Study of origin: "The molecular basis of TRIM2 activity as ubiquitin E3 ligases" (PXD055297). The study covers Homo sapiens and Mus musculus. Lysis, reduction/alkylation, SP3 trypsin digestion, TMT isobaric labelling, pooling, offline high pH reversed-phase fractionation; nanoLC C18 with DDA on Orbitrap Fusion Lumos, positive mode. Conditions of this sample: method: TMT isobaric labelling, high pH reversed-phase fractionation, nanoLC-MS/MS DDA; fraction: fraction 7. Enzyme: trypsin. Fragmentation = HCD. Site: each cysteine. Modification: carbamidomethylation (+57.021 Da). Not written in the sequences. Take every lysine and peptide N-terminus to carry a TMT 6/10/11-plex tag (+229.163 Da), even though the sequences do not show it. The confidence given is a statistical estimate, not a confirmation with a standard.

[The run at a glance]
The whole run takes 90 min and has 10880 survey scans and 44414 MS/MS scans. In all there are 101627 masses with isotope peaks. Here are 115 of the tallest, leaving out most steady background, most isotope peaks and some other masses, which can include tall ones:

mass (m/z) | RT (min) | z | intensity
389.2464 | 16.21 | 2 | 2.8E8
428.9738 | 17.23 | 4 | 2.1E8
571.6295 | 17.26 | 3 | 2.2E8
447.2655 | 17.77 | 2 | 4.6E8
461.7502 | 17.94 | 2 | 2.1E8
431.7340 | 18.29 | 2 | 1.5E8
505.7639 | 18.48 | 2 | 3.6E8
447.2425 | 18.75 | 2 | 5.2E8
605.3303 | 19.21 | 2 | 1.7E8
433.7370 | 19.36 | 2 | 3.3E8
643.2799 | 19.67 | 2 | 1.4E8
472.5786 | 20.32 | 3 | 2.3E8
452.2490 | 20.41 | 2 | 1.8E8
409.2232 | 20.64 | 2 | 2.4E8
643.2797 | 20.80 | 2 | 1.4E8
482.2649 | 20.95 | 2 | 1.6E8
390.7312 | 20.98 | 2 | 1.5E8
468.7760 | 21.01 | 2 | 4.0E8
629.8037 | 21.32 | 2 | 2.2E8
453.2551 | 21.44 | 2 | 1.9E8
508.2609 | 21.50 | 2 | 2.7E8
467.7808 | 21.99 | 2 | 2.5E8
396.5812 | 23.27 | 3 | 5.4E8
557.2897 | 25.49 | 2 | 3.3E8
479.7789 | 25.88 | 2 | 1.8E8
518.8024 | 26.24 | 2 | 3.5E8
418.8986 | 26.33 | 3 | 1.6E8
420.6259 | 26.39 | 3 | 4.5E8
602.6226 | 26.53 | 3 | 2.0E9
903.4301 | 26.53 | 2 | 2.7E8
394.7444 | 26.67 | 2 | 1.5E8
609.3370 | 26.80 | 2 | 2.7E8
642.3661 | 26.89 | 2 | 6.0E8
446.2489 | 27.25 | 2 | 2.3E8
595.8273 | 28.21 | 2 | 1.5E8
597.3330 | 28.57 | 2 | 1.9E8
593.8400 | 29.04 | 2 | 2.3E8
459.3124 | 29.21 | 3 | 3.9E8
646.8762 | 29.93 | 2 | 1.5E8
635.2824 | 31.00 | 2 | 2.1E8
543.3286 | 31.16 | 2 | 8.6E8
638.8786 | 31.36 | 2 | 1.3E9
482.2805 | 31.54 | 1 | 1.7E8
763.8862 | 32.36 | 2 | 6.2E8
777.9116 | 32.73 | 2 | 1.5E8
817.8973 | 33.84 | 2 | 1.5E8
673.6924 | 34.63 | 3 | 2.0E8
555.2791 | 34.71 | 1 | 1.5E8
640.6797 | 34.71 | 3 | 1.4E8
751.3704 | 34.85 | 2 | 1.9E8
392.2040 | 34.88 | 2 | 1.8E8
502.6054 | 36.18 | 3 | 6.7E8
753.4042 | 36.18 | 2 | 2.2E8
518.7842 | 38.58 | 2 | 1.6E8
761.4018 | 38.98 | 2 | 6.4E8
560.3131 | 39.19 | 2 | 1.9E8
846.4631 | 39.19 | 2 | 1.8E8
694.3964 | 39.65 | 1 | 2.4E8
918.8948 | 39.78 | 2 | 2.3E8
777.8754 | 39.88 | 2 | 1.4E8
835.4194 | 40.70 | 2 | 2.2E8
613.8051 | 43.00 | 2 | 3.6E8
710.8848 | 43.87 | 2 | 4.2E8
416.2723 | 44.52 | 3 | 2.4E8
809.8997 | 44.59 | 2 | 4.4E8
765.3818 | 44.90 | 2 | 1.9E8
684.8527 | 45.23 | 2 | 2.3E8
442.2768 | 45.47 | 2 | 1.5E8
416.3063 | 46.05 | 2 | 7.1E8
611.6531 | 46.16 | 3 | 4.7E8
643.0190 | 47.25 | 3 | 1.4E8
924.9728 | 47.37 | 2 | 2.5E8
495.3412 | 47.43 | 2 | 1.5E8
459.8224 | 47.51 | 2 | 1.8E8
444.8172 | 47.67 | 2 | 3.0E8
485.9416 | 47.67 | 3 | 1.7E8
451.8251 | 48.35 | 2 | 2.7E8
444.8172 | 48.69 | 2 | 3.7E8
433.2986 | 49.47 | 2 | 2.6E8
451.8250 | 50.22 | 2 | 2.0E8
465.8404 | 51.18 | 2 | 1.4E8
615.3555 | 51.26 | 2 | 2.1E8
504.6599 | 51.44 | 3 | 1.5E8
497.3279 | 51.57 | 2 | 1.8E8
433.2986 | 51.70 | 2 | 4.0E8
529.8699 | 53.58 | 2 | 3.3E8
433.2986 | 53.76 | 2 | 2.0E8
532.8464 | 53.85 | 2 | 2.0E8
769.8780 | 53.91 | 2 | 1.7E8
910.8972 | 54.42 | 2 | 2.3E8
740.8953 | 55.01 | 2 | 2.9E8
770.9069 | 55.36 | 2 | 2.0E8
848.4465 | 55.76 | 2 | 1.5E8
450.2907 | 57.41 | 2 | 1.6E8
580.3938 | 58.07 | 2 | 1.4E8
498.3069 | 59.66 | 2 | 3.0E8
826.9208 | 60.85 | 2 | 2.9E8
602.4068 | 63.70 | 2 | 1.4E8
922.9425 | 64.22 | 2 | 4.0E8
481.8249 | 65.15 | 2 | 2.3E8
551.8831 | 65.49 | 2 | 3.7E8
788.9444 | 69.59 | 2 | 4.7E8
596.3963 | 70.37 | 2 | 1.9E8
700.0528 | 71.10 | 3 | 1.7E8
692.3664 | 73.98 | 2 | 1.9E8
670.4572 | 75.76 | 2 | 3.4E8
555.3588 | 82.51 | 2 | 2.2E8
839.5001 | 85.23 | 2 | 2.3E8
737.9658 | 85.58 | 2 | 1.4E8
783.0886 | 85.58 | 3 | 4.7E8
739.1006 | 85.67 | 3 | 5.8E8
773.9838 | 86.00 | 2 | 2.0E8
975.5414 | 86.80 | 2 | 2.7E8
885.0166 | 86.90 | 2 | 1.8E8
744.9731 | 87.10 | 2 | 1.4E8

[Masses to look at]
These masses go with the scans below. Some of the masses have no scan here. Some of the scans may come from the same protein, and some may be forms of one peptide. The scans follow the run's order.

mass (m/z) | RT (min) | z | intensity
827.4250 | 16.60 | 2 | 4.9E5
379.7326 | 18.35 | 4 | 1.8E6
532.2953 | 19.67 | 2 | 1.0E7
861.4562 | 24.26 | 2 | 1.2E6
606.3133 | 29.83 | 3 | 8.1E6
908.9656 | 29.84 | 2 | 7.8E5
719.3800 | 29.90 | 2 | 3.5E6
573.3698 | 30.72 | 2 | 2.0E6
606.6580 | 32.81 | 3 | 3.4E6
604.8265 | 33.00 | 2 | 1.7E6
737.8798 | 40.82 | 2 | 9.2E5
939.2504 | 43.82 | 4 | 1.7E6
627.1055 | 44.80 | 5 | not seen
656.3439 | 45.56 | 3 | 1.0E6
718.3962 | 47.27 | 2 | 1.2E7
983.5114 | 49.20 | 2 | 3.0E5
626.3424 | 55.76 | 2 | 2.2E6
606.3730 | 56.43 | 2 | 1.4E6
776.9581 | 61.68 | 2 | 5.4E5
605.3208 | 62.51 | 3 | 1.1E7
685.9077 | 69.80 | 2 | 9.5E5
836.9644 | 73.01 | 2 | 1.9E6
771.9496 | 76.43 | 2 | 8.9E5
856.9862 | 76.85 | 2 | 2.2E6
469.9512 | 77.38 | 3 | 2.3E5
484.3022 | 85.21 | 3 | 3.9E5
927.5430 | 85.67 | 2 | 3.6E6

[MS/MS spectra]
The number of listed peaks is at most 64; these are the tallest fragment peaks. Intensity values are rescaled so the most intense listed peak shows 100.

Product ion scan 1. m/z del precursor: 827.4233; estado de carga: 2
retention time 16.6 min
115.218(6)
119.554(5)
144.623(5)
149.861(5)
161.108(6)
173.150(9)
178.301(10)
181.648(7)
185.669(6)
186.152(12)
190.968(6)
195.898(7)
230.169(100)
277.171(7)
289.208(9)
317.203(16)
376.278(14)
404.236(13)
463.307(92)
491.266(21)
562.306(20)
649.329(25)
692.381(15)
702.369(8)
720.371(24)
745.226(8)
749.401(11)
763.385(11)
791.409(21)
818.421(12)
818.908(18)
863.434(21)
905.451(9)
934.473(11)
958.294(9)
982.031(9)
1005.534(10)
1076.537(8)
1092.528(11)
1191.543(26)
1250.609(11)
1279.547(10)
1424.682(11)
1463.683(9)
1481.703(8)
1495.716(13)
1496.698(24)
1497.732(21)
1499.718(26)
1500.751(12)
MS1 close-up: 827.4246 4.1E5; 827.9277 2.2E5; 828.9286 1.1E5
Top candidate: SSSASAANGNDSK (prob. 99%)
From: Polypyrimidine tract-binding protein 1 (Ptbp1, P17225)
Explained peaks: intact tag at 230.169, a1 at 289.208, b1 at 317.203, y1 at 376.278, b2 at 404.236, y2 at 463.307, b3 at 491.266, b4 at 562.306, b5 at 649.329, y4 at 692.381, b6-H2O at 702.369, b6 at 720.371, y5 at 749.401, b7 at 791.409, prec-H2O++ at 818.421, prec-NH3++ at 818.908, y6 at 863.434, b8 at 905.451, y7 at 934.473, y8 at 1005.534, b10 at 1076.537, y9 at 1092.528, b11 at 1191.543, y11 at 1250.609

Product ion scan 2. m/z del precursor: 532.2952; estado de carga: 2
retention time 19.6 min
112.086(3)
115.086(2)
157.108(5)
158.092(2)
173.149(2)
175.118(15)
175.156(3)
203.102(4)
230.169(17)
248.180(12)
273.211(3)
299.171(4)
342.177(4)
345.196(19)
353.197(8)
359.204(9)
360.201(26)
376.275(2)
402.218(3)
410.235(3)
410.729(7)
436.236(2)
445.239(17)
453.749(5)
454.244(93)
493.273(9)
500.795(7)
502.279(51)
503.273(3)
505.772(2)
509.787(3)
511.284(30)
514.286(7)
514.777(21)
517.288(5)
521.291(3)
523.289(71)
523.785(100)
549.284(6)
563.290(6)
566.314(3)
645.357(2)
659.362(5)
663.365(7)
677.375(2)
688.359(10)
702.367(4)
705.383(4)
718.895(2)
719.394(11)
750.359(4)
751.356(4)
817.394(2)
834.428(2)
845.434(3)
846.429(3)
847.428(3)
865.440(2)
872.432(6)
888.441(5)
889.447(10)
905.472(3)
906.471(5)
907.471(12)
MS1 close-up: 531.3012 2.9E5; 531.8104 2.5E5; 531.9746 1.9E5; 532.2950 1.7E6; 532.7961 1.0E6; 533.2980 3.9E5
Top candidate: DGFRPSR (prob. 75%)
From: Transferrin receptor protein 1 (Tfrc, Q62351), if the peptide is right
Explained peaks: Imm-R-NH3 at 112.086, y1-H2O at 157.108, y1-NH3 at 158.092, y1 at 175.118, intact tag at 230.169, y3-NH3 at 342.177, b1 at 345.196, b4++ at 353.197, y3 at 359.204, y6++ at 360.201, b2 at 402.218, b6-H2O++ at 436.236, b6++ at 445.239, a3 at 521.291, prec-H2O++ at 523.289, prec-NH3++ at 523.785, b3 at 549.284, b4-NH3 at 688.359, y6-NH3 at 702.367, b4 at 705.383, y6 at 719.394

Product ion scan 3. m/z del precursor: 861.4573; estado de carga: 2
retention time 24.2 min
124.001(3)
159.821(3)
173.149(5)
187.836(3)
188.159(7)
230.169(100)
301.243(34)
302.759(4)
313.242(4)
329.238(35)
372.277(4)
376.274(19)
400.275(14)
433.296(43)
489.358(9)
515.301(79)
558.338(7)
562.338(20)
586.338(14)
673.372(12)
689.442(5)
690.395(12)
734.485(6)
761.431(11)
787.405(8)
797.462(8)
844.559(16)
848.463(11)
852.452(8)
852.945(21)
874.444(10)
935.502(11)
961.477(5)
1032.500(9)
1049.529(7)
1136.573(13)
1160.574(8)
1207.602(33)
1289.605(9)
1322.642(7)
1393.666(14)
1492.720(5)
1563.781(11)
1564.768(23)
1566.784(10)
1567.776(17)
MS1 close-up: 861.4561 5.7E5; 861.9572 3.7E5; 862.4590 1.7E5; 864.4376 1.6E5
Top candidate: VADASNSSAQEGK (prob. 99%)
From: BRCA2-interacting transcriptional repressor EMSY (Emsy, Q8BMB0)
Explained peaks: intact tag at 230.169, a1 at 301.243, b1 at 329.238, a2 at 372.277, y1 at 376.274, b2 at 400.275, y2 at 433.296, b3 at 515.301, y3 at 562.338, b4 at 586.338, b5 at 673.372, y4 at 690.395, y5 at 761.431, b6 at 787.405, y6 at 848.463, prec-H2O++ at 852.452, prec-NH3++ at 852.945, b7 at 874.444, y7 at 935.502, b8 at 961.477, b9 at 1032.500, y8 at 1049.529, y9 at 1136.573, b10 at 1160.574, y10 at 1207.602, b11 at 1289.605, y11 at 1322.642, y12 at 1393.666

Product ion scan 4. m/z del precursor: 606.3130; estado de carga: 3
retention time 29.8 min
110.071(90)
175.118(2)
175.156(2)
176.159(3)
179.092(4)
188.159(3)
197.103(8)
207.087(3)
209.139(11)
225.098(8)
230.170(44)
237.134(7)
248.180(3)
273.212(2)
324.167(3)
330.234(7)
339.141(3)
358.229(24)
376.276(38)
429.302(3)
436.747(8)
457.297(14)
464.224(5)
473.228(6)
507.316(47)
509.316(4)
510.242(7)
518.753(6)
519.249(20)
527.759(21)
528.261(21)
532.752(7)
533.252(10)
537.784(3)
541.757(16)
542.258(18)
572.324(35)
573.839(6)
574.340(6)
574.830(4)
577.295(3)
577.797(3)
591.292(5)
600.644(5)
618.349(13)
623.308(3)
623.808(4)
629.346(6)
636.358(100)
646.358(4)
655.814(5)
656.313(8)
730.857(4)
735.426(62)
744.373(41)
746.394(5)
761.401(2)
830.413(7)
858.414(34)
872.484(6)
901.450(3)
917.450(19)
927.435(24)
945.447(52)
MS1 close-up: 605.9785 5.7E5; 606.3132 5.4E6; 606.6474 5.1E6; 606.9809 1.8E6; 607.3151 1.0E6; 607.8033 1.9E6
Top candidate: QVDGDNSHVEMK (prob. 99%)
From: Transferrin receptor protein 1 (Tfrc, Q62351)
Explained peaks: Imm-H at 110.071, SH-CO internal at 197.103, SH-H2O internal at 207.087, HV-CO internal at 209.139, SH internal at 225.098, intact tag at 230.170, HV internal at 237.134, SHV internal at 324.167, a1 at 330.234, NSH internal at 339.141, b1 at 358.229, y1 at 376.276, a2 at 429.302, y5++ at 436.747, b2 at 457.297, y2 at 507.316, b8-H2O++ at 532.752, b8++ at 541.757, b8++ isotope at 542.258, b3 at 572.324, b9++ at 591.292, prec-NH3+++ at 600.644, y3-H2O at 618.349, y9++ at 623.308, y9++ isotope at 623.808, b4 at 629.346, y3 at 636.358, b10++ at 655.814, y4 at 735.426, b5 at 744.373, b6 at 858.414, y5 at 872.484, a7 at 917.450, b7-H2O at 927.435, b7 at 945.447

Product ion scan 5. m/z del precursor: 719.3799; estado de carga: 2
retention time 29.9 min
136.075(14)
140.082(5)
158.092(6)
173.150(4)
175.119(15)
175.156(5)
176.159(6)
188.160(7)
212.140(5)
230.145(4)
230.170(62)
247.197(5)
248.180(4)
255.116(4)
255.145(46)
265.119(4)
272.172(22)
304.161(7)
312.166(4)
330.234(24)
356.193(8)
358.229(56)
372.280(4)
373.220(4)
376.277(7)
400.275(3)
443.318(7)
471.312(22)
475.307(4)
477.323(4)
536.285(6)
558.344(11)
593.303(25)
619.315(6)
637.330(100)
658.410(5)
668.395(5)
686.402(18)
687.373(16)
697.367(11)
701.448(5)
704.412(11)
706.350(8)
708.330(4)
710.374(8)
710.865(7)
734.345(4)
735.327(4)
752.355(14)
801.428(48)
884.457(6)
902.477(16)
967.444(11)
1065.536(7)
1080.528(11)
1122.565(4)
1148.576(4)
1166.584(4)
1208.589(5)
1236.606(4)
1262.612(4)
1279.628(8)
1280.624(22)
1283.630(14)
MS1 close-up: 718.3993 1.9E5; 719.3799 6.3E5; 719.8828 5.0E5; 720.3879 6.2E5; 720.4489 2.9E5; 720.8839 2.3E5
Top candidate: QLSQN(+0.98)TYTPR (prob. 99%)
From: Transferrin receptor protein 1 (Tfrc, Q62351)
Explained peaks: Imm-Y at 136.075, y1-NH3 at 158.092, y1 at 175.119, intact tag at 230.170, y2-NH3 at 255.145, TY internal at 265.119, y2 at 272.172, a1 at 330.234, y3-NH3 at 356.193, b1 at 358.229, y3 at 373.220, a2 at 443.318, b2 at 471.312, y4 at 536.285, b3 at 558.344, y5-H2O at 619.315, y5 at 637.330, a4 at 658.410, b4-H2O at 668.395, b4 at 686.402, prec-H2O++ at 710.374, prec-NH3++ at 710.865, y6-H2O at 734.345, y6-NH3 at 735.327, y6 at 752.355, b5 at 801.428, b6-H2O at 884.457, b6 at 902.477, y8 at 967.444, b7 at 1065.536, y9 at 1080.528, b8-H2O at 1148.576, b8 at 1166.584

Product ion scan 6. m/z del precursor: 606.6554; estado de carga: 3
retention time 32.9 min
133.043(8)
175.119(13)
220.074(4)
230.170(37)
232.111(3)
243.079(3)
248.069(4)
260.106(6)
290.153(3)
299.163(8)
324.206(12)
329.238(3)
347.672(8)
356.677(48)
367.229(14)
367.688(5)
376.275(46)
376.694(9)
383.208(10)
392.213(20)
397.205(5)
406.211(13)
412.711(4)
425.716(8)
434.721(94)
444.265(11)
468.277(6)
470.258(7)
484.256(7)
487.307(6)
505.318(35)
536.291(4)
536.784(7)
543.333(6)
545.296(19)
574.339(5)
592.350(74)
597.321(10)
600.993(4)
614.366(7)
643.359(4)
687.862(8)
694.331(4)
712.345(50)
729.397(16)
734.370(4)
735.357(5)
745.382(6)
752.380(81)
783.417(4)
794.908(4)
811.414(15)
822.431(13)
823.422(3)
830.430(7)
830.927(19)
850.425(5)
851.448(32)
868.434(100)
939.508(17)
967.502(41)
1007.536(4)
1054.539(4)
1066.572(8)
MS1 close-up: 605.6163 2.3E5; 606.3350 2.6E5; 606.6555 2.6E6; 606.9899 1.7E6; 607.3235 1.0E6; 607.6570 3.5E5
Top candidate: HTEDVGVVCSEK (prob. 99%)
From: Lysyl oxidase homolog 2 (Loxl2, P58022)
Explained peaks: Imm-C(cam) at 133.043, CS-CO internal at 220.074, intact tag at 230.170, VC-CO internal at 232.111, CS internal at 248.069, VC internal at 260.106, b3++ at 299.163, b4-H2O++ at 347.672, b4++ at 356.677, b1 at 367.229, y4-H2O++ at 367.688, y1 at 376.275, y4++ at 376.694, b5-H2O++ at 397.205, b5++ at 406.211, b6-H2O++ at 425.716, b6++ at 434.721, b2 at 468.277, b7++ at 484.256, y2-H2O at 487.307, y2 at 505.318, y8-NH3++ at 545.296, y3-H2O at 574.339, y3 at 592.350, b3 at 597.321, b4-H2O at 694.331, b4 at 712.345, y4-H2O at 734.370, y4-NH3 at 735.357, y4 at 752.380, a5 at 783.417, b5 at 811.414, b6-H2O at 850.425, y5 at 851.448, b6 at 868.434, a7 at 939.508, b7 at 967.502, y7 at 1007.536, b8 at 1066.572

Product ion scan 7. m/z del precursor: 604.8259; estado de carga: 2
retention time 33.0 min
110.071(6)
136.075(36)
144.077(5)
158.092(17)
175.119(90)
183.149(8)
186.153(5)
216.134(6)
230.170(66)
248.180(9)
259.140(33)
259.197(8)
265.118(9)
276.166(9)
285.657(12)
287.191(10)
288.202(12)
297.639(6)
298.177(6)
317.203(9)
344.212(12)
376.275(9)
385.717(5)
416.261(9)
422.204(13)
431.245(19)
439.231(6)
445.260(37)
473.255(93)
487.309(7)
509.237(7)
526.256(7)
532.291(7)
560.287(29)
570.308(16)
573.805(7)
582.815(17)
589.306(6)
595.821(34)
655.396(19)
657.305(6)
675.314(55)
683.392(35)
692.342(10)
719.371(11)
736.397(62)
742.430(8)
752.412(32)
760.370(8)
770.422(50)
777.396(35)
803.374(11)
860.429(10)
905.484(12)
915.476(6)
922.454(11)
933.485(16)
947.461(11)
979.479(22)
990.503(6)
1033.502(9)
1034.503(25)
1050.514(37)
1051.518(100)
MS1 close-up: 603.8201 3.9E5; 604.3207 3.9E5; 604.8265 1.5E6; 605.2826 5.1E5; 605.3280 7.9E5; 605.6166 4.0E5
Top candidate: GGEPLSYTR (prob. 99%)
From: Transferrin receptor protein 1 (Tfrc, Q62351)
Explained peaks: Imm-Y at 136.075, y1-NH3 at 158.092, y1 at 175.119, intact tag at 230.170, y2-NH3 at 259.140, a1 at 259.197, YT internal at 265.118, y2 at 276.166, b1 at 287.191, PLS internal at 298.177, b2 at 344.212, y3-NH3 at 422.204, y3 at 439.231, a3 at 445.260, b3 at 473.255, y4-NH3 at 509.237, y4 at 526.256, b4 at 570.308, prec-H2O++ at 595.821, a5 at 655.396, b5 at 683.392, y6-NH3 at 719.371, y6 at 736.397, a6 at 742.430, b6-H2O at 752.412, b6 at 770.422, a7 at 905.484, b7-H2O at 915.476, y8 at 922.454, b7 at 933.485

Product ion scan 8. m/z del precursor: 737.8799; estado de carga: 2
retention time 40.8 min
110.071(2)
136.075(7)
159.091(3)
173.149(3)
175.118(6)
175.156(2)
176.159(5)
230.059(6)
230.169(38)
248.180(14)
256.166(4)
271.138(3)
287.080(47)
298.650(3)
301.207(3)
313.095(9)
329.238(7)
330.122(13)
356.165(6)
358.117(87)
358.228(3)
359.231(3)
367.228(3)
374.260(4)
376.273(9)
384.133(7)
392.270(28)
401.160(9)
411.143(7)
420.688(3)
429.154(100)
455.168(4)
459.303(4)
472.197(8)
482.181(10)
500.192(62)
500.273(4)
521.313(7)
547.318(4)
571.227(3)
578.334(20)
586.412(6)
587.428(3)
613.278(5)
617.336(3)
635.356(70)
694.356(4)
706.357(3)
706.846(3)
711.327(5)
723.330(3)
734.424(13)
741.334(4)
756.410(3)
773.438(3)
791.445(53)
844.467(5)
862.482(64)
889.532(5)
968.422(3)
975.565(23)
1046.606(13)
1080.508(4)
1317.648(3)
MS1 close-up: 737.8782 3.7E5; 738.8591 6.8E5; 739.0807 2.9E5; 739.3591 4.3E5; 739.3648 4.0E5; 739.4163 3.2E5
Top candidate: not identified

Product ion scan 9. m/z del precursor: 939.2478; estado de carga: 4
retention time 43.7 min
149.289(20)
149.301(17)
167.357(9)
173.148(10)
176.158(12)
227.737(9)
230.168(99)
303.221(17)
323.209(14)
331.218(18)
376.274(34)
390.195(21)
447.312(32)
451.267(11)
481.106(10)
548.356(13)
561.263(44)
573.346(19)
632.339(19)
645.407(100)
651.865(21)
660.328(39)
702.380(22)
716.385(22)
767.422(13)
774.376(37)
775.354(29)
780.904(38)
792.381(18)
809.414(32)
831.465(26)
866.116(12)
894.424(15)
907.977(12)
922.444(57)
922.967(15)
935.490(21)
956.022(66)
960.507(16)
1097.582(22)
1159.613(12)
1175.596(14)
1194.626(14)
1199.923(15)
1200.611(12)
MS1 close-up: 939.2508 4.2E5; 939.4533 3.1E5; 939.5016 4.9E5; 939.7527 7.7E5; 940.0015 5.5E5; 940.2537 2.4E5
Top candidate: TLEENKEEEGPEPPKAEAQEGEPTAK (prob. 99%)
From: Peptidyl-prolyl cis-trans isomerase E (Ppie, Q9QZH3)
Explained peaks: intact tag at 230.168, a1 at 303.221, y4++ at 323.209, b1 at 331.218, y1 at 376.274, y2 at 447.312, y3 at 548.356, b3 at 573.346, y4 at 645.407, b7++ at 651.865, b4 at 702.380, b8++ at 716.385, b9++ at 780.904, b10++ at 809.414, y6 at 831.465, y14++ at 956.022, y7 at 960.507, y17++ at 1097.582, y9 at 1159.613

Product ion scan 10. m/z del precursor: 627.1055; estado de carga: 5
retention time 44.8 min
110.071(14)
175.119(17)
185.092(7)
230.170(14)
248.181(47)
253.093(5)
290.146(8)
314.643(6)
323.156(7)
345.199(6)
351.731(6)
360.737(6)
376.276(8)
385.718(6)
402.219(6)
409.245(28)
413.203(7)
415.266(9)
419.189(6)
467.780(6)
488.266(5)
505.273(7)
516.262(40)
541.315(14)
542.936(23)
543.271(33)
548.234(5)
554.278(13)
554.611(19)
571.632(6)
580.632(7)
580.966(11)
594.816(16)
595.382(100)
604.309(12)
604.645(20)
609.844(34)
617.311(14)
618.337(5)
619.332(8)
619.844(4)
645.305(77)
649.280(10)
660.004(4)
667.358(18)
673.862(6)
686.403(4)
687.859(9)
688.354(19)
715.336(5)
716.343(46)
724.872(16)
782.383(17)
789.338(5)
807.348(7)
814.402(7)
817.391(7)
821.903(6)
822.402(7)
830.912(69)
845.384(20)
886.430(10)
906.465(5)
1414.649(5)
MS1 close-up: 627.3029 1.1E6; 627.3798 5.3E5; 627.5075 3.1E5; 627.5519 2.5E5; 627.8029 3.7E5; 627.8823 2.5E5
Top candidate: KDN(+0.98)GEFSHHDLAPSLDTGTTEEDR as its M+1 isotope (prob. 65%)
From: Nuclear pore complex protein Nup107 (Nup107, Q8BH74), if the peptide is right
Explained peaks: Imm-H at 110.071, y1 at 175.119, intact tag at 230.170, y2 at 290.146, b2++ at 351.731, b3++ at 409.245, y3 at 419.189, b10+++ at 542.936, b10+++ isotope at 543.271, y4 at 548.234, b11+++ at 580.632, b11+++ isotope at 580.966, b12+++ at 604.309, b12+++ isotope at 604.645, b7++ at 619.332, y5 at 649.280, b8++ at 687.859, b8++ isotope at 688.354, y7-H2O at 789.338, y7 at 807.348

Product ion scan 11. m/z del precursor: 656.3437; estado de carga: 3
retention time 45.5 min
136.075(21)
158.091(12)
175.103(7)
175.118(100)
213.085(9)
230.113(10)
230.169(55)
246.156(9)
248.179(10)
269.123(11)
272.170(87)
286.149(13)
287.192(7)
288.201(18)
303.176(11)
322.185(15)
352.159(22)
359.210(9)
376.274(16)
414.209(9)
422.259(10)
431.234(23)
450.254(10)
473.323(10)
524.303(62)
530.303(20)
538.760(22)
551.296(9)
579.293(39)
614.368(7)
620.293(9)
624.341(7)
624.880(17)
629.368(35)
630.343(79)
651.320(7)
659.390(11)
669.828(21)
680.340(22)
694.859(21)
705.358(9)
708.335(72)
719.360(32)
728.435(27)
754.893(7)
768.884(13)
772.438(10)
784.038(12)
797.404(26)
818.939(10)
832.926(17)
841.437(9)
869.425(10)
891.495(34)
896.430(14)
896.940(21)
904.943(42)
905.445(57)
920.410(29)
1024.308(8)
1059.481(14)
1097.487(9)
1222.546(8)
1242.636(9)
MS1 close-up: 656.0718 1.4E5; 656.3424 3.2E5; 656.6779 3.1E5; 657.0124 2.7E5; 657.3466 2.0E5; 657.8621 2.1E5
Top candidate: GYEEPDRYVVVGAQR (prob. 99%)
From: Transferrin receptor protein 1 (Tfrc, Q62351)
Explained peaks: Imm-Y at 136.075, y1-NH3 at 158.091, y1 at 175.118, PD internal at 213.085, intact tag at 230.169, y2-NH3 at 286.149, b1 at 287.192, y2 at 303.176, y4-NH3 at 414.209, a2 at 422.259, y4 at 431.234, b2 at 450.254, y9++ at 524.303, y5 at 530.303, b7++ at 538.760, a3 at 551.296, b3 at 579.293, b8++ at 620.293, y6 at 629.368, y11++ at 630.343, b9++ at 669.828, a4 at 680.340, y12++ at 694.859, b4 at 708.335, b10++ at 719.360, y7 at 728.435, b11++ at 768.884, b12++ at 797.404, b13++ at 832.926, y8 at 891.495, b6 at 920.410, b7-NH3 at 1059.481, b8-NH3 at 1222.546

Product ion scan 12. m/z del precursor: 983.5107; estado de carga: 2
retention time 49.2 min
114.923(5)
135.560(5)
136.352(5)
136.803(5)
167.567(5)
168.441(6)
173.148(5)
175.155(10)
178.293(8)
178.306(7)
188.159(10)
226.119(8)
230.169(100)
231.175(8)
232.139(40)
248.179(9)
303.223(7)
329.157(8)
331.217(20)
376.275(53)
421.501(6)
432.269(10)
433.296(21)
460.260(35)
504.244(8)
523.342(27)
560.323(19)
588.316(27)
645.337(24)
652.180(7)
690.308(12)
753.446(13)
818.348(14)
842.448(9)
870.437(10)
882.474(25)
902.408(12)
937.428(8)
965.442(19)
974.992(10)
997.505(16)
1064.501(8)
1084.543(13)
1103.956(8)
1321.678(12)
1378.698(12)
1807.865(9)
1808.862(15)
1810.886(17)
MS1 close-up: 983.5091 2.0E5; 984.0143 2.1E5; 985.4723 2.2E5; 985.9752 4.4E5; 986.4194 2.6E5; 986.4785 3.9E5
Top candidate: TEQGPQVDETQ(+0.98)FK (prob. 95%)
From: Aldehyde dehydrogenase, mitochondrial (Aldh2, P47738)
Explained peaks: PQ internal at 226.119, intact tag at 230.169, a1 at 303.223, b1 at 331.217, y1 at 376.275, a2 at 432.269, b2 at 460.260, y2 at 523.342, a3 at 560.323, b3 at 588.316, b4 at 645.337, y5 at 882.474, prec-NH3++ at 974.992, y6 at 997.505, b8 at 1084.543, y9 at 1321.678, y10 at 1378.698

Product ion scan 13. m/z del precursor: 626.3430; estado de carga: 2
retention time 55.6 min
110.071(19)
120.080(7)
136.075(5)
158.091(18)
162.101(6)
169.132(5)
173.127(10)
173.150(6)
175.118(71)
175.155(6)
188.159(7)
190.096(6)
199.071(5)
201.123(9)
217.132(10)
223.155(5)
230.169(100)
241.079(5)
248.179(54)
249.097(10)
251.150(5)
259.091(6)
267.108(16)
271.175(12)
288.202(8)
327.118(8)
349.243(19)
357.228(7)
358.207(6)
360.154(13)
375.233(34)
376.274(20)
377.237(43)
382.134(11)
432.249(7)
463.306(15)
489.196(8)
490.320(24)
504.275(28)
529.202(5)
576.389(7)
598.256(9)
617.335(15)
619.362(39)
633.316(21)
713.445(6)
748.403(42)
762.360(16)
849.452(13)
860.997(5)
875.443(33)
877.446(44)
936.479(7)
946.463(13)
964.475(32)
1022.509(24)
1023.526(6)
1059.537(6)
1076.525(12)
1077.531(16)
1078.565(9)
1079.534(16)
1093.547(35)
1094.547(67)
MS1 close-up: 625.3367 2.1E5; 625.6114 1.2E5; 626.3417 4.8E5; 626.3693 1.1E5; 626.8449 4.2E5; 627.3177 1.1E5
Top candidate: FIEEESLR (prob. 99%)
From: FERRY endosomal RAB5 effector complex subunit 3 (Ferry3, Q91YN0)
Explained peaks: Imm-F at 120.080, y1-NH3 at 158.091, SL-CO internal at 173.127, y1 at 175.118, SL internal at 201.123, intact tag at 230.169, EE-H2O internal at 241.079, EE internal at 259.091, y2-NH3 at 271.175, y2 at 288.202, a1 at 349.243, y3-NH3 at 358.207, y3 at 375.233, b1 at 377.237, b2 at 490.320, y4 at 504.275, prec-H2O++ at 617.335, b3 at 619.362, y5 at 633.316, b4 at 748.403, y6 at 762.360, a5 at 849.452, y7 at 875.443, b5 at 877.446, a6 at 936.479, b6-H2O at 946.463, b6 at 964.475

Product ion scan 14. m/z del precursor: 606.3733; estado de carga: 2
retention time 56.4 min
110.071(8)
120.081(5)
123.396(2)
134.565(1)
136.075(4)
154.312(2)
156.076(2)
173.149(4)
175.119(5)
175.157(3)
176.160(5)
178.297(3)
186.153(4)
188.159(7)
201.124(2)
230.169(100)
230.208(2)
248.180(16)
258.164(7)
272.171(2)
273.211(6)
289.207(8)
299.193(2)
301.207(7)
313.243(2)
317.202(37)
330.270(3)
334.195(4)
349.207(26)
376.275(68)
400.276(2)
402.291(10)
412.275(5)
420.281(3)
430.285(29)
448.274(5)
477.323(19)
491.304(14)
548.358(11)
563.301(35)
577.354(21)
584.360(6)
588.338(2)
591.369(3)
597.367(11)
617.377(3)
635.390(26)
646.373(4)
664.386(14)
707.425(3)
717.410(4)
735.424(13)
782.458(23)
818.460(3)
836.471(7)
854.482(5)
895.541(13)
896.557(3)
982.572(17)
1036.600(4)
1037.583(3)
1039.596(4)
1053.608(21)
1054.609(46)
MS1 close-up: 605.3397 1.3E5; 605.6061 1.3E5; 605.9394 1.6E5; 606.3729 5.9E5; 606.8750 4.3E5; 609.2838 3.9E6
Top candidate: SLFSATK (prob. 99%)
From: Trafficking protein particle complex 8 (Trappc8, A0A286YCX6)
Explained peaks: Imm-F at 120.081, intact tag at 230.169, a1 at 289.207, b1 at 317.202, y1 at 376.275, a2 at 402.291, b2-H2O at 412.275, b2 at 430.285, y6++ at 448.274, y2 at 477.323, y3 at 548.358, b3 at 577.354, prec-H2O++ at 597.367, y4-H2O at 617.377, y4 at 635.390, b4-H2O at 646.373, b4 at 664.386, a5 at 707.425, b5-H2O at 717.410, b5 at 735.424, y5 at 782.458, b6-H2O at 818.460, b6 at 836.471, y6 at 895.541

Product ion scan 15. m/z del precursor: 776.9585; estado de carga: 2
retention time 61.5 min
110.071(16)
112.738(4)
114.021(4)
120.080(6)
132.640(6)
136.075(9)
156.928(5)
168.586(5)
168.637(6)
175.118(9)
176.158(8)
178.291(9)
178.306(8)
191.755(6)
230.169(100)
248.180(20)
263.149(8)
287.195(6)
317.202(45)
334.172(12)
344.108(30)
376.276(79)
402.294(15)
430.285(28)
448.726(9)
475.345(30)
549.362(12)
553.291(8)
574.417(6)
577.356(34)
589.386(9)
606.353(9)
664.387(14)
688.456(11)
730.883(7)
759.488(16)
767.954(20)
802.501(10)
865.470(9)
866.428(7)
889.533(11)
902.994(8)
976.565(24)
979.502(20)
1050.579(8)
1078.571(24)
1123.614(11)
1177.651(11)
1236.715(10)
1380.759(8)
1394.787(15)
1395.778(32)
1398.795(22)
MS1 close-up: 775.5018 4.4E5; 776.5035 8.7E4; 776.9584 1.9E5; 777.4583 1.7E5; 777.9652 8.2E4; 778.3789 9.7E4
Top candidate: SLFSSNGGVVK (prob. 99%)
From: Polypyrimidine tract-binding protein 1 (Ptbp1, P17225)
Explained peaks: Imm-F at 120.080, intact tag at 230.169, b1 at 317.202, y1 at 376.276, a2 at 402.294, b2 at 430.285, y2 at 475.345, a3 at 549.362, y3 at 574.417, b3 at 577.356, b4 at 664.387, y5 at 688.456, prec-H2O++ at 767.954, y6 at 802.501, b6 at 865.470, y7 at 889.533, y8 at 976.565, b8 at 979.502, a9 at 1050.579, b9 at 1078.571, b10 at 1177.651, y10 at 1236.715

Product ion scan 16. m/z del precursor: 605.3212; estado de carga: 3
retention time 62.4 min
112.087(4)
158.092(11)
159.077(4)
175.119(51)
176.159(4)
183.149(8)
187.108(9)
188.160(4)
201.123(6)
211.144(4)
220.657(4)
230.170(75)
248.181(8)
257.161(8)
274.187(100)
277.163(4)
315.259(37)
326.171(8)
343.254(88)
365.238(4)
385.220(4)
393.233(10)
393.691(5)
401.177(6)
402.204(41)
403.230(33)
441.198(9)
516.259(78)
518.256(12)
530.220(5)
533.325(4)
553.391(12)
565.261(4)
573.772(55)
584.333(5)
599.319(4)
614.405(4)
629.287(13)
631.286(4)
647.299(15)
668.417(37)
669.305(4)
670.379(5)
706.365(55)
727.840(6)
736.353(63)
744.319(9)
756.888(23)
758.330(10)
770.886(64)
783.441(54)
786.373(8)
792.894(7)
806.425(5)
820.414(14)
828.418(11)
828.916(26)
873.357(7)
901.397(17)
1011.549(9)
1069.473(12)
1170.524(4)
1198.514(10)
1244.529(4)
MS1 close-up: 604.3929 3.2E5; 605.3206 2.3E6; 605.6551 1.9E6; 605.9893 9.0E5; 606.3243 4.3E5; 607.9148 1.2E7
Top candidate: LPLDDLDREDEVR (prob. 99%)
From: Nuclear pore complex protein Nup107 (Nup107, Q8BH74)
Explained peaks: Imm-R-NH3 at 112.087, y1-NH3 at 158.092, y1 at 175.119, PL-CO internal at 183.149, PL internal at 211.144, intact tag at 230.170, y2-NH3 at 257.161, y2 at 274.187, a1 at 315.259, PLD internal at 326.171, b1 at 343.254, y3-H2O at 385.220, y6-NH3++ at 393.691, DRE internal at 401.177, y6++ at 402.204, y3 at 403.230, PLDD internal at 441.198, y8++ at 516.259, y4 at 518.256, REDE internal at 530.220, b3 at 553.391, y9-NH3++ at 565.261, y9++ at 573.772, b8++ at 584.333, prec-H2O+++ at 599.319, y5-H2O at 629.287, y10++ at 631.286, y5 at 647.299, b4 at 668.417, PLDDLD internal at 669.305, b10++ at 706.365, y12-NH3++ at 727.840, y12++ at 736.353, b11++ at 770.886, b5 at 783.441, y6-NH3 at 786.373, b12++ at 820.414, y7-NH3 at 901.397, b7 at 1011.549, y10-NH3 at 1244.529

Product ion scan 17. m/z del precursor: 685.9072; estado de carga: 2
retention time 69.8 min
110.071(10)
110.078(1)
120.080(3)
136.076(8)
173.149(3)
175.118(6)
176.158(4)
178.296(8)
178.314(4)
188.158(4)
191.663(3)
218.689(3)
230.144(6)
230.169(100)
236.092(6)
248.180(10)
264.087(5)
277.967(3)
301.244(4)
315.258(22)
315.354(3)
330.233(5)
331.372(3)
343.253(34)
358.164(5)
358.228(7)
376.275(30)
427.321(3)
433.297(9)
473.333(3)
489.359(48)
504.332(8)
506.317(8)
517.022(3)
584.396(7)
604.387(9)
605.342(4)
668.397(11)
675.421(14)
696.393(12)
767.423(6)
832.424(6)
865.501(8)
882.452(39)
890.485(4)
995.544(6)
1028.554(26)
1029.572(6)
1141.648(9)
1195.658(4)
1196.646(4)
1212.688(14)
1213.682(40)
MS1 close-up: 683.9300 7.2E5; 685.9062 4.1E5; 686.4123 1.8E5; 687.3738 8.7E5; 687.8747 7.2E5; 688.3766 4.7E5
Top candidate: LYW(+3.99)ADLK (prob. 90%)
From: Transferrin receptor protein 1 (Tfrc, Q62351)
Explained peaks: Imm-Y at 136.076, intact tag at 230.169, a1 at 315.258, b1 at 343.253, y1 at 376.275, y2 at 489.359, b2 at 506.317, y3 at 604.387, a3 at 668.397, y4 at 675.421, b3 at 696.393, b4 at 767.423, y5 at 865.501, b5 at 882.452, b6 at 995.544, y6 at 1028.554

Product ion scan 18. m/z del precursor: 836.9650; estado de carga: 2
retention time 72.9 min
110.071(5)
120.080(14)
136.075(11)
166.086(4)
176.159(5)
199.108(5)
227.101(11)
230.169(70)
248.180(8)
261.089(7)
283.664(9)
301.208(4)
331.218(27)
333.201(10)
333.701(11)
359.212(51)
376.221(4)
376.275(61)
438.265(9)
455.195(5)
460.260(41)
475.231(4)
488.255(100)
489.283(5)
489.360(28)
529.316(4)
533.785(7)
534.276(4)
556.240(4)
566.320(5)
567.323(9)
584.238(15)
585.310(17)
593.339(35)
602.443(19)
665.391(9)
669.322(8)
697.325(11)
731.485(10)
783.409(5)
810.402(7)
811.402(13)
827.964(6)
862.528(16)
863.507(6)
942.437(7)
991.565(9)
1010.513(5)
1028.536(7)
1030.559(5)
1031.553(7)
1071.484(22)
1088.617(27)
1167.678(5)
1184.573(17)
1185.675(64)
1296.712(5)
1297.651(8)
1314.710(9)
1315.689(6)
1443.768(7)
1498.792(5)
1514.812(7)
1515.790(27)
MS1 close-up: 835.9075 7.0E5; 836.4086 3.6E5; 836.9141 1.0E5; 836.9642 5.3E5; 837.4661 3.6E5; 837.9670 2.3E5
Top candidate: EEPPEMELLK (prob. 99%)
From: Trafficking protein particle complex 8 (Trappc8, A0A286YCX6)
Explained peaks: EP-CO internal at 199.108, EP internal at 227.101, intact tag at 230.169, EM internal at 261.089, a1 at 331.218, b1 at 359.212, y1 at 376.275, PPEM internal at 455.195, a2 at 460.260, b2 at 488.255, y2 at 489.360, PPEME internal at 584.238, b3 at 585.310, y8++ at 593.339, y3 at 602.443, PPEMEL internal at 697.325, y4 at 731.485, a5 at 783.409, b5 at 811.402, prec-H2O++ at 827.964, y5 at 862.528, b6 at 942.437, y6 at 991.565, b7 at 1071.484, y7 at 1088.617, b8 at 1184.573, y8 at 1185.675, y9-H2O at 1296.712, b9 at 1297.651, y9 at 1314.710

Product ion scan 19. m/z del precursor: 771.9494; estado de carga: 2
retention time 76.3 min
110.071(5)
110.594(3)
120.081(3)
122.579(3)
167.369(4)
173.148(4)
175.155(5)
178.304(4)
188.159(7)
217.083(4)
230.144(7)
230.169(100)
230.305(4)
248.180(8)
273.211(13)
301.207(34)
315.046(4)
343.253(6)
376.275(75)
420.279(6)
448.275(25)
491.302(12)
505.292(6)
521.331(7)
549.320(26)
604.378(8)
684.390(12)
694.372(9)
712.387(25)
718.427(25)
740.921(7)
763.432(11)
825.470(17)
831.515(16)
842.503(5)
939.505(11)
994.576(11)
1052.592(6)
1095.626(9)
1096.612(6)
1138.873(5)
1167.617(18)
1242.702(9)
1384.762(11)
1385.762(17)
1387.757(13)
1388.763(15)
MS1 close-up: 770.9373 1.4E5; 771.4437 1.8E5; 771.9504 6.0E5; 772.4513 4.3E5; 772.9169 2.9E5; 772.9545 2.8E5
Top candidate: AFTYINLDK (prob. 99%)
From: Transferrin receptor protein 1 (Tfrc, Q62351)
Explained peaks: Imm-F at 120.081, intact tag at 230.169, a1 at 273.211, b1 at 301.207, y1 at 376.275, a2 at 420.279, b2 at 448.275, y2 at 491.302, a3 at 521.331, b3 at 549.320, y3 at 604.378, a4 at 684.390, b4-H2O at 694.372, b4 at 712.387, y4 at 718.427, prec-NH3++ at 763.432, b5 at 825.470, y5 at 831.515, b6 at 939.505, y6 at 994.576, b7 at 1052.592, y7 at 1095.626, b8 at 1167.617, y8 at 1242.702

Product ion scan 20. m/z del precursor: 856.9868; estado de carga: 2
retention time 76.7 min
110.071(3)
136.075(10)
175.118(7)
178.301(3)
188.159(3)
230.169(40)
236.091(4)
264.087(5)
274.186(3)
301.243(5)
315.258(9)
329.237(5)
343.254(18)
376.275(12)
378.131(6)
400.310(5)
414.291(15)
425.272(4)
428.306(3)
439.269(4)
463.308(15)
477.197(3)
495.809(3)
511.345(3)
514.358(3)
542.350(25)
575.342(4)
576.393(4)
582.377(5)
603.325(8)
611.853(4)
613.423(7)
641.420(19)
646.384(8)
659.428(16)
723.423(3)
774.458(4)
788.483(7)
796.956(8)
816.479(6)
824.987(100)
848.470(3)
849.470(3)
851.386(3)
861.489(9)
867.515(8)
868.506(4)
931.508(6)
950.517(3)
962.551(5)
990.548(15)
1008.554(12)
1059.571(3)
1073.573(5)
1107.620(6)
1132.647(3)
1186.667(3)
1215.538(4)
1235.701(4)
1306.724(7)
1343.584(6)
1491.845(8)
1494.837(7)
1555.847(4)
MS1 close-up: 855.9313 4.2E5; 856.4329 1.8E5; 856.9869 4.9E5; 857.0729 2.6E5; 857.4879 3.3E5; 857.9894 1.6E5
Top candidate: LAQVFSDM(+15.99)ISK (prob. 99%)
From: Transferrin receptor protein 1 (Tfrc, Q62351)
Explained peaks: intact tag at 230.169, a1 at 315.258, b1 at 343.254, y1 at 376.275, b2 at 414.291, y2 at 463.308, a3 at 514.358, b3 at 542.350, y3 at 576.393, a4 at 613.423, b4 at 641.420, y4-CH4SO at 659.428, y4 at 723.423, y5-CH4SO at 774.458, b5 at 788.483, prec-CH4SO++ at 824.987, prec-NH3++ at 848.470, y6-CH4SO at 861.489, a7 at 962.551, b7 at 990.548, y7-CH4SO at 1008.554, y8-CH4SO at 1107.620, b9-CH4SO at 1186.667, y10-CH4SO at 1306.724

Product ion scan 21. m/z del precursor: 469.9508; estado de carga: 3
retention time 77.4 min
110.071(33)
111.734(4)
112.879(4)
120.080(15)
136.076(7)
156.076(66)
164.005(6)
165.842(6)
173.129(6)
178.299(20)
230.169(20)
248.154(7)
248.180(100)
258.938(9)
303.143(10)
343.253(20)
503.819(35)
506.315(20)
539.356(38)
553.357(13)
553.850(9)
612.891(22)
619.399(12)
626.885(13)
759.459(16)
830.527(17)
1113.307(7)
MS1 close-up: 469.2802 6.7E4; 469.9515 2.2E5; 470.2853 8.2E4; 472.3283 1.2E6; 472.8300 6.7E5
Top candidate: none found

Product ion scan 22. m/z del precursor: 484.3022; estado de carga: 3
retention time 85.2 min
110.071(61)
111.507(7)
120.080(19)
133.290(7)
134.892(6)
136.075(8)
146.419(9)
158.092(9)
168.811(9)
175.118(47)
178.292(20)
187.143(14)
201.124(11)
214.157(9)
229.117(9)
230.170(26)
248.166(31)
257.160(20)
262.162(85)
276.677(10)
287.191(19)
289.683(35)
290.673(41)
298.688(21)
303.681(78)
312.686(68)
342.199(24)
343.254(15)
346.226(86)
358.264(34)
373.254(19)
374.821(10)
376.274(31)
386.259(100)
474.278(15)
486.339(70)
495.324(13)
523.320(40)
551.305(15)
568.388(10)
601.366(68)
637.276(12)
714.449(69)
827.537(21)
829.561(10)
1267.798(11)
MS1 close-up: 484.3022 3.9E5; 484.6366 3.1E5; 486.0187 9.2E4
Top candidate: GVHTLLDLVVR (prob. 99%)
From: Exosome complex component RRP41 (Exosc4, Q921I9)
Explained peaks: Imm-H at 110.071, y1-NH3 at 158.092, y1 at 175.118, LD-CO internal at 201.124, LD internal at 229.117, intact tag at 230.170, y2-NH3 at 257.160, b3++ at 262.162, b1 at 287.191, b4-H2O++ at 303.681, b4++ at 312.686, LLD internal at 342.199, a2 at 358.264, y3 at 373.254, b2 at 386.259, b7-H2O++ at 474.278, y4 at 486.339, a3 at 495.324, b3 at 523.320, y5 at 601.366, y6 at 714.449, y7 at 827.537

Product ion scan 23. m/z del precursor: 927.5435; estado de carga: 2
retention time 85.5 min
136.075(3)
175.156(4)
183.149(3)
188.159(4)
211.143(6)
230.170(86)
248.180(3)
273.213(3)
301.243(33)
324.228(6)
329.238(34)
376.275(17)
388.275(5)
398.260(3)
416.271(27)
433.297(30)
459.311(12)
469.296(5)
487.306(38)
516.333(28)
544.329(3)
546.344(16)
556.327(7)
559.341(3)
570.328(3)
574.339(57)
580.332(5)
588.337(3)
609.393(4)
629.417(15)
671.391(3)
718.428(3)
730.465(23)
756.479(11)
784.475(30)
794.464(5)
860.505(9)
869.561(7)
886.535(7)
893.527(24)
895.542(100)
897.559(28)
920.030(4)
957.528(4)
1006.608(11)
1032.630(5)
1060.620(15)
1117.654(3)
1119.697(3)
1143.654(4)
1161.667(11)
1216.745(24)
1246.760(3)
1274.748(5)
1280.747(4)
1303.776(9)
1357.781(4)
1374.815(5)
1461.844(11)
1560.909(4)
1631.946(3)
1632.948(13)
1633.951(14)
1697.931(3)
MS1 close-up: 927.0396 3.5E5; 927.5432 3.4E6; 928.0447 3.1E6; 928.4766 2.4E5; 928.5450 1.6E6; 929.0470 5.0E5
Top candidate: VSASPLLYTLM(+15.99)GK (prob. 99%)
From: Transferrin receptor protein 1 (Tfrc, Q62351)
Explained peaks: Imm-Y at 136.075, PL-CO internal at 183.149, PL internal at 211.143, intact tag at 230.170, a1 at 301.243, PLL internal at 324.228, b1 at 329.238, y1 at 376.275, a2 at 388.275, b2-H2O at 398.260, b2 at 416.271, y2 at 433.297, a3 at 459.311, b3-H2O at 469.296, b3 at 487.306, y3-CH4SO at 516.333, a4 at 546.344, b4-H2O at 556.327, b4 at 574.339, y3 at 580.332, PLLYT internal at 588.337, y4-CH4SO at 629.417, b5 at 671.391, y5-CH4SO at 730.465, a6 at 756.479, b6 at 784.475, y5 at 794.464, a7 at 869.561, y6-CH4SO at 893.527, prec-CH4SO++ at 895.542, b7 at 897.559, y6 at 957.528, y7-CH4SO at 1006.608, a8 at 1032.630, b8 at 1060.620, y8-CH4SO at 1119.697, b9-H2O at 1143.654, b9 at 1161.667, y9-CH4SO at 1216.745, a10 at 1246.760, b10 at 1274.748, y9 at 1280.747, y10-CH4SO at 1303.776, b11-CH4SO at 1357.781, y11-CH4SO at 1374.815, y12-CH4SO at 1461.844

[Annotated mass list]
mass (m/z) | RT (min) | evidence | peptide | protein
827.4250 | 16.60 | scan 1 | SSSASAANGNDSK | Ptbp1
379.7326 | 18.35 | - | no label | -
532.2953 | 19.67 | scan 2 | DGFRPSR (uncertain) | Tfrc, if the peptide is right
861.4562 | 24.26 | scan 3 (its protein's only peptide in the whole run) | VADASNSSAQEGK | Emsy (rests on one peptide)
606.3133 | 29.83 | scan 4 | QVDGDNSHVEMK | Tfrc
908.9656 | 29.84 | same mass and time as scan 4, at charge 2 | QVDGDNSHVEMK | Tfrc
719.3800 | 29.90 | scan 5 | QLSQN(+0.98)TYTPR | Tfrc
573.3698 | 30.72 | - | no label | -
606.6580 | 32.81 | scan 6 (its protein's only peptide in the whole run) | HTEDVGVVCSEK | Loxl2 (rests on one peptide)
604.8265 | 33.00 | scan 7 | GGEPLSYTR | Tfrc
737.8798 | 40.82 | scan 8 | no label | -
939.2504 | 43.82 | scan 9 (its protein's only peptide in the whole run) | TLEENKEEEGPEPPKAEAQEGEPTAK | Ppie (rests on one peptide)
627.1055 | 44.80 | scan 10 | KDN(+0.98)GEFSHHDLAPSLDTGTTEEDR as its M+1 isotope (uncertain) | Nup107, if the peptide is right
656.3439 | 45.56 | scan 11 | GYEEPDRYVVVGAQR | Tfrc
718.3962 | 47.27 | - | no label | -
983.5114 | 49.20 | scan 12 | TEQGPQVDETQ(+0.98)FK | Aldh2
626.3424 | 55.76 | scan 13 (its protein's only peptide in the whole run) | FIEEESLR | Ferry3 (rests on one peptide)
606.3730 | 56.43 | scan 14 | SLFSATK | Trappc8
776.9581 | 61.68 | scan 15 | SLFSSNGGVVK | Ptbp1
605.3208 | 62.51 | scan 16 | LPLDDLDREDEVR | Nup107
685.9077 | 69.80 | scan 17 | LYW(+3.99)ADLK | Tfrc
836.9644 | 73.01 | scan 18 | EEPPEMELLK | Trappc8
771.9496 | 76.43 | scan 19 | AFTYINLDK | Tfrc
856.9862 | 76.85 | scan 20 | LAQVFSDM(+15.99)ISK | Tfrc
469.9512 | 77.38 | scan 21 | no label | -
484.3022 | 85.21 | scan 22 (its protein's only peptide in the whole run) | GVHTLLDLVVR | Exosc4 (rests on one peptide)
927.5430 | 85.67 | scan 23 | VSASPLLYTLM(+15.99)GK | Tfrc

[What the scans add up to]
- Scans 1 and 15: 2 peptides of Polypyrimidine tract-binding protein 1 (Ptbp1, P17225). These scans cover residues 32-44 and 496-506 of its 555 residues.
- Scans 4, 5, 7, 11, 17, 19, 20 and 23: 8 peptides of Transferrin receptor protein 1 (Tfrc, Q62351). These scans cover residues 14-22, 28-39, 124-130, 148-157, 397-411, 432-442, 481-489 and 499-511 of its 763 residues. Scan 2 may belong here too.
- Scans 14 and 18: 2 peptides of Trafficking protein particle complex 8 (Trappc8, A0A286YCX6). These scans cover residues 384-390 and 1281-1290 of its 1437 residues.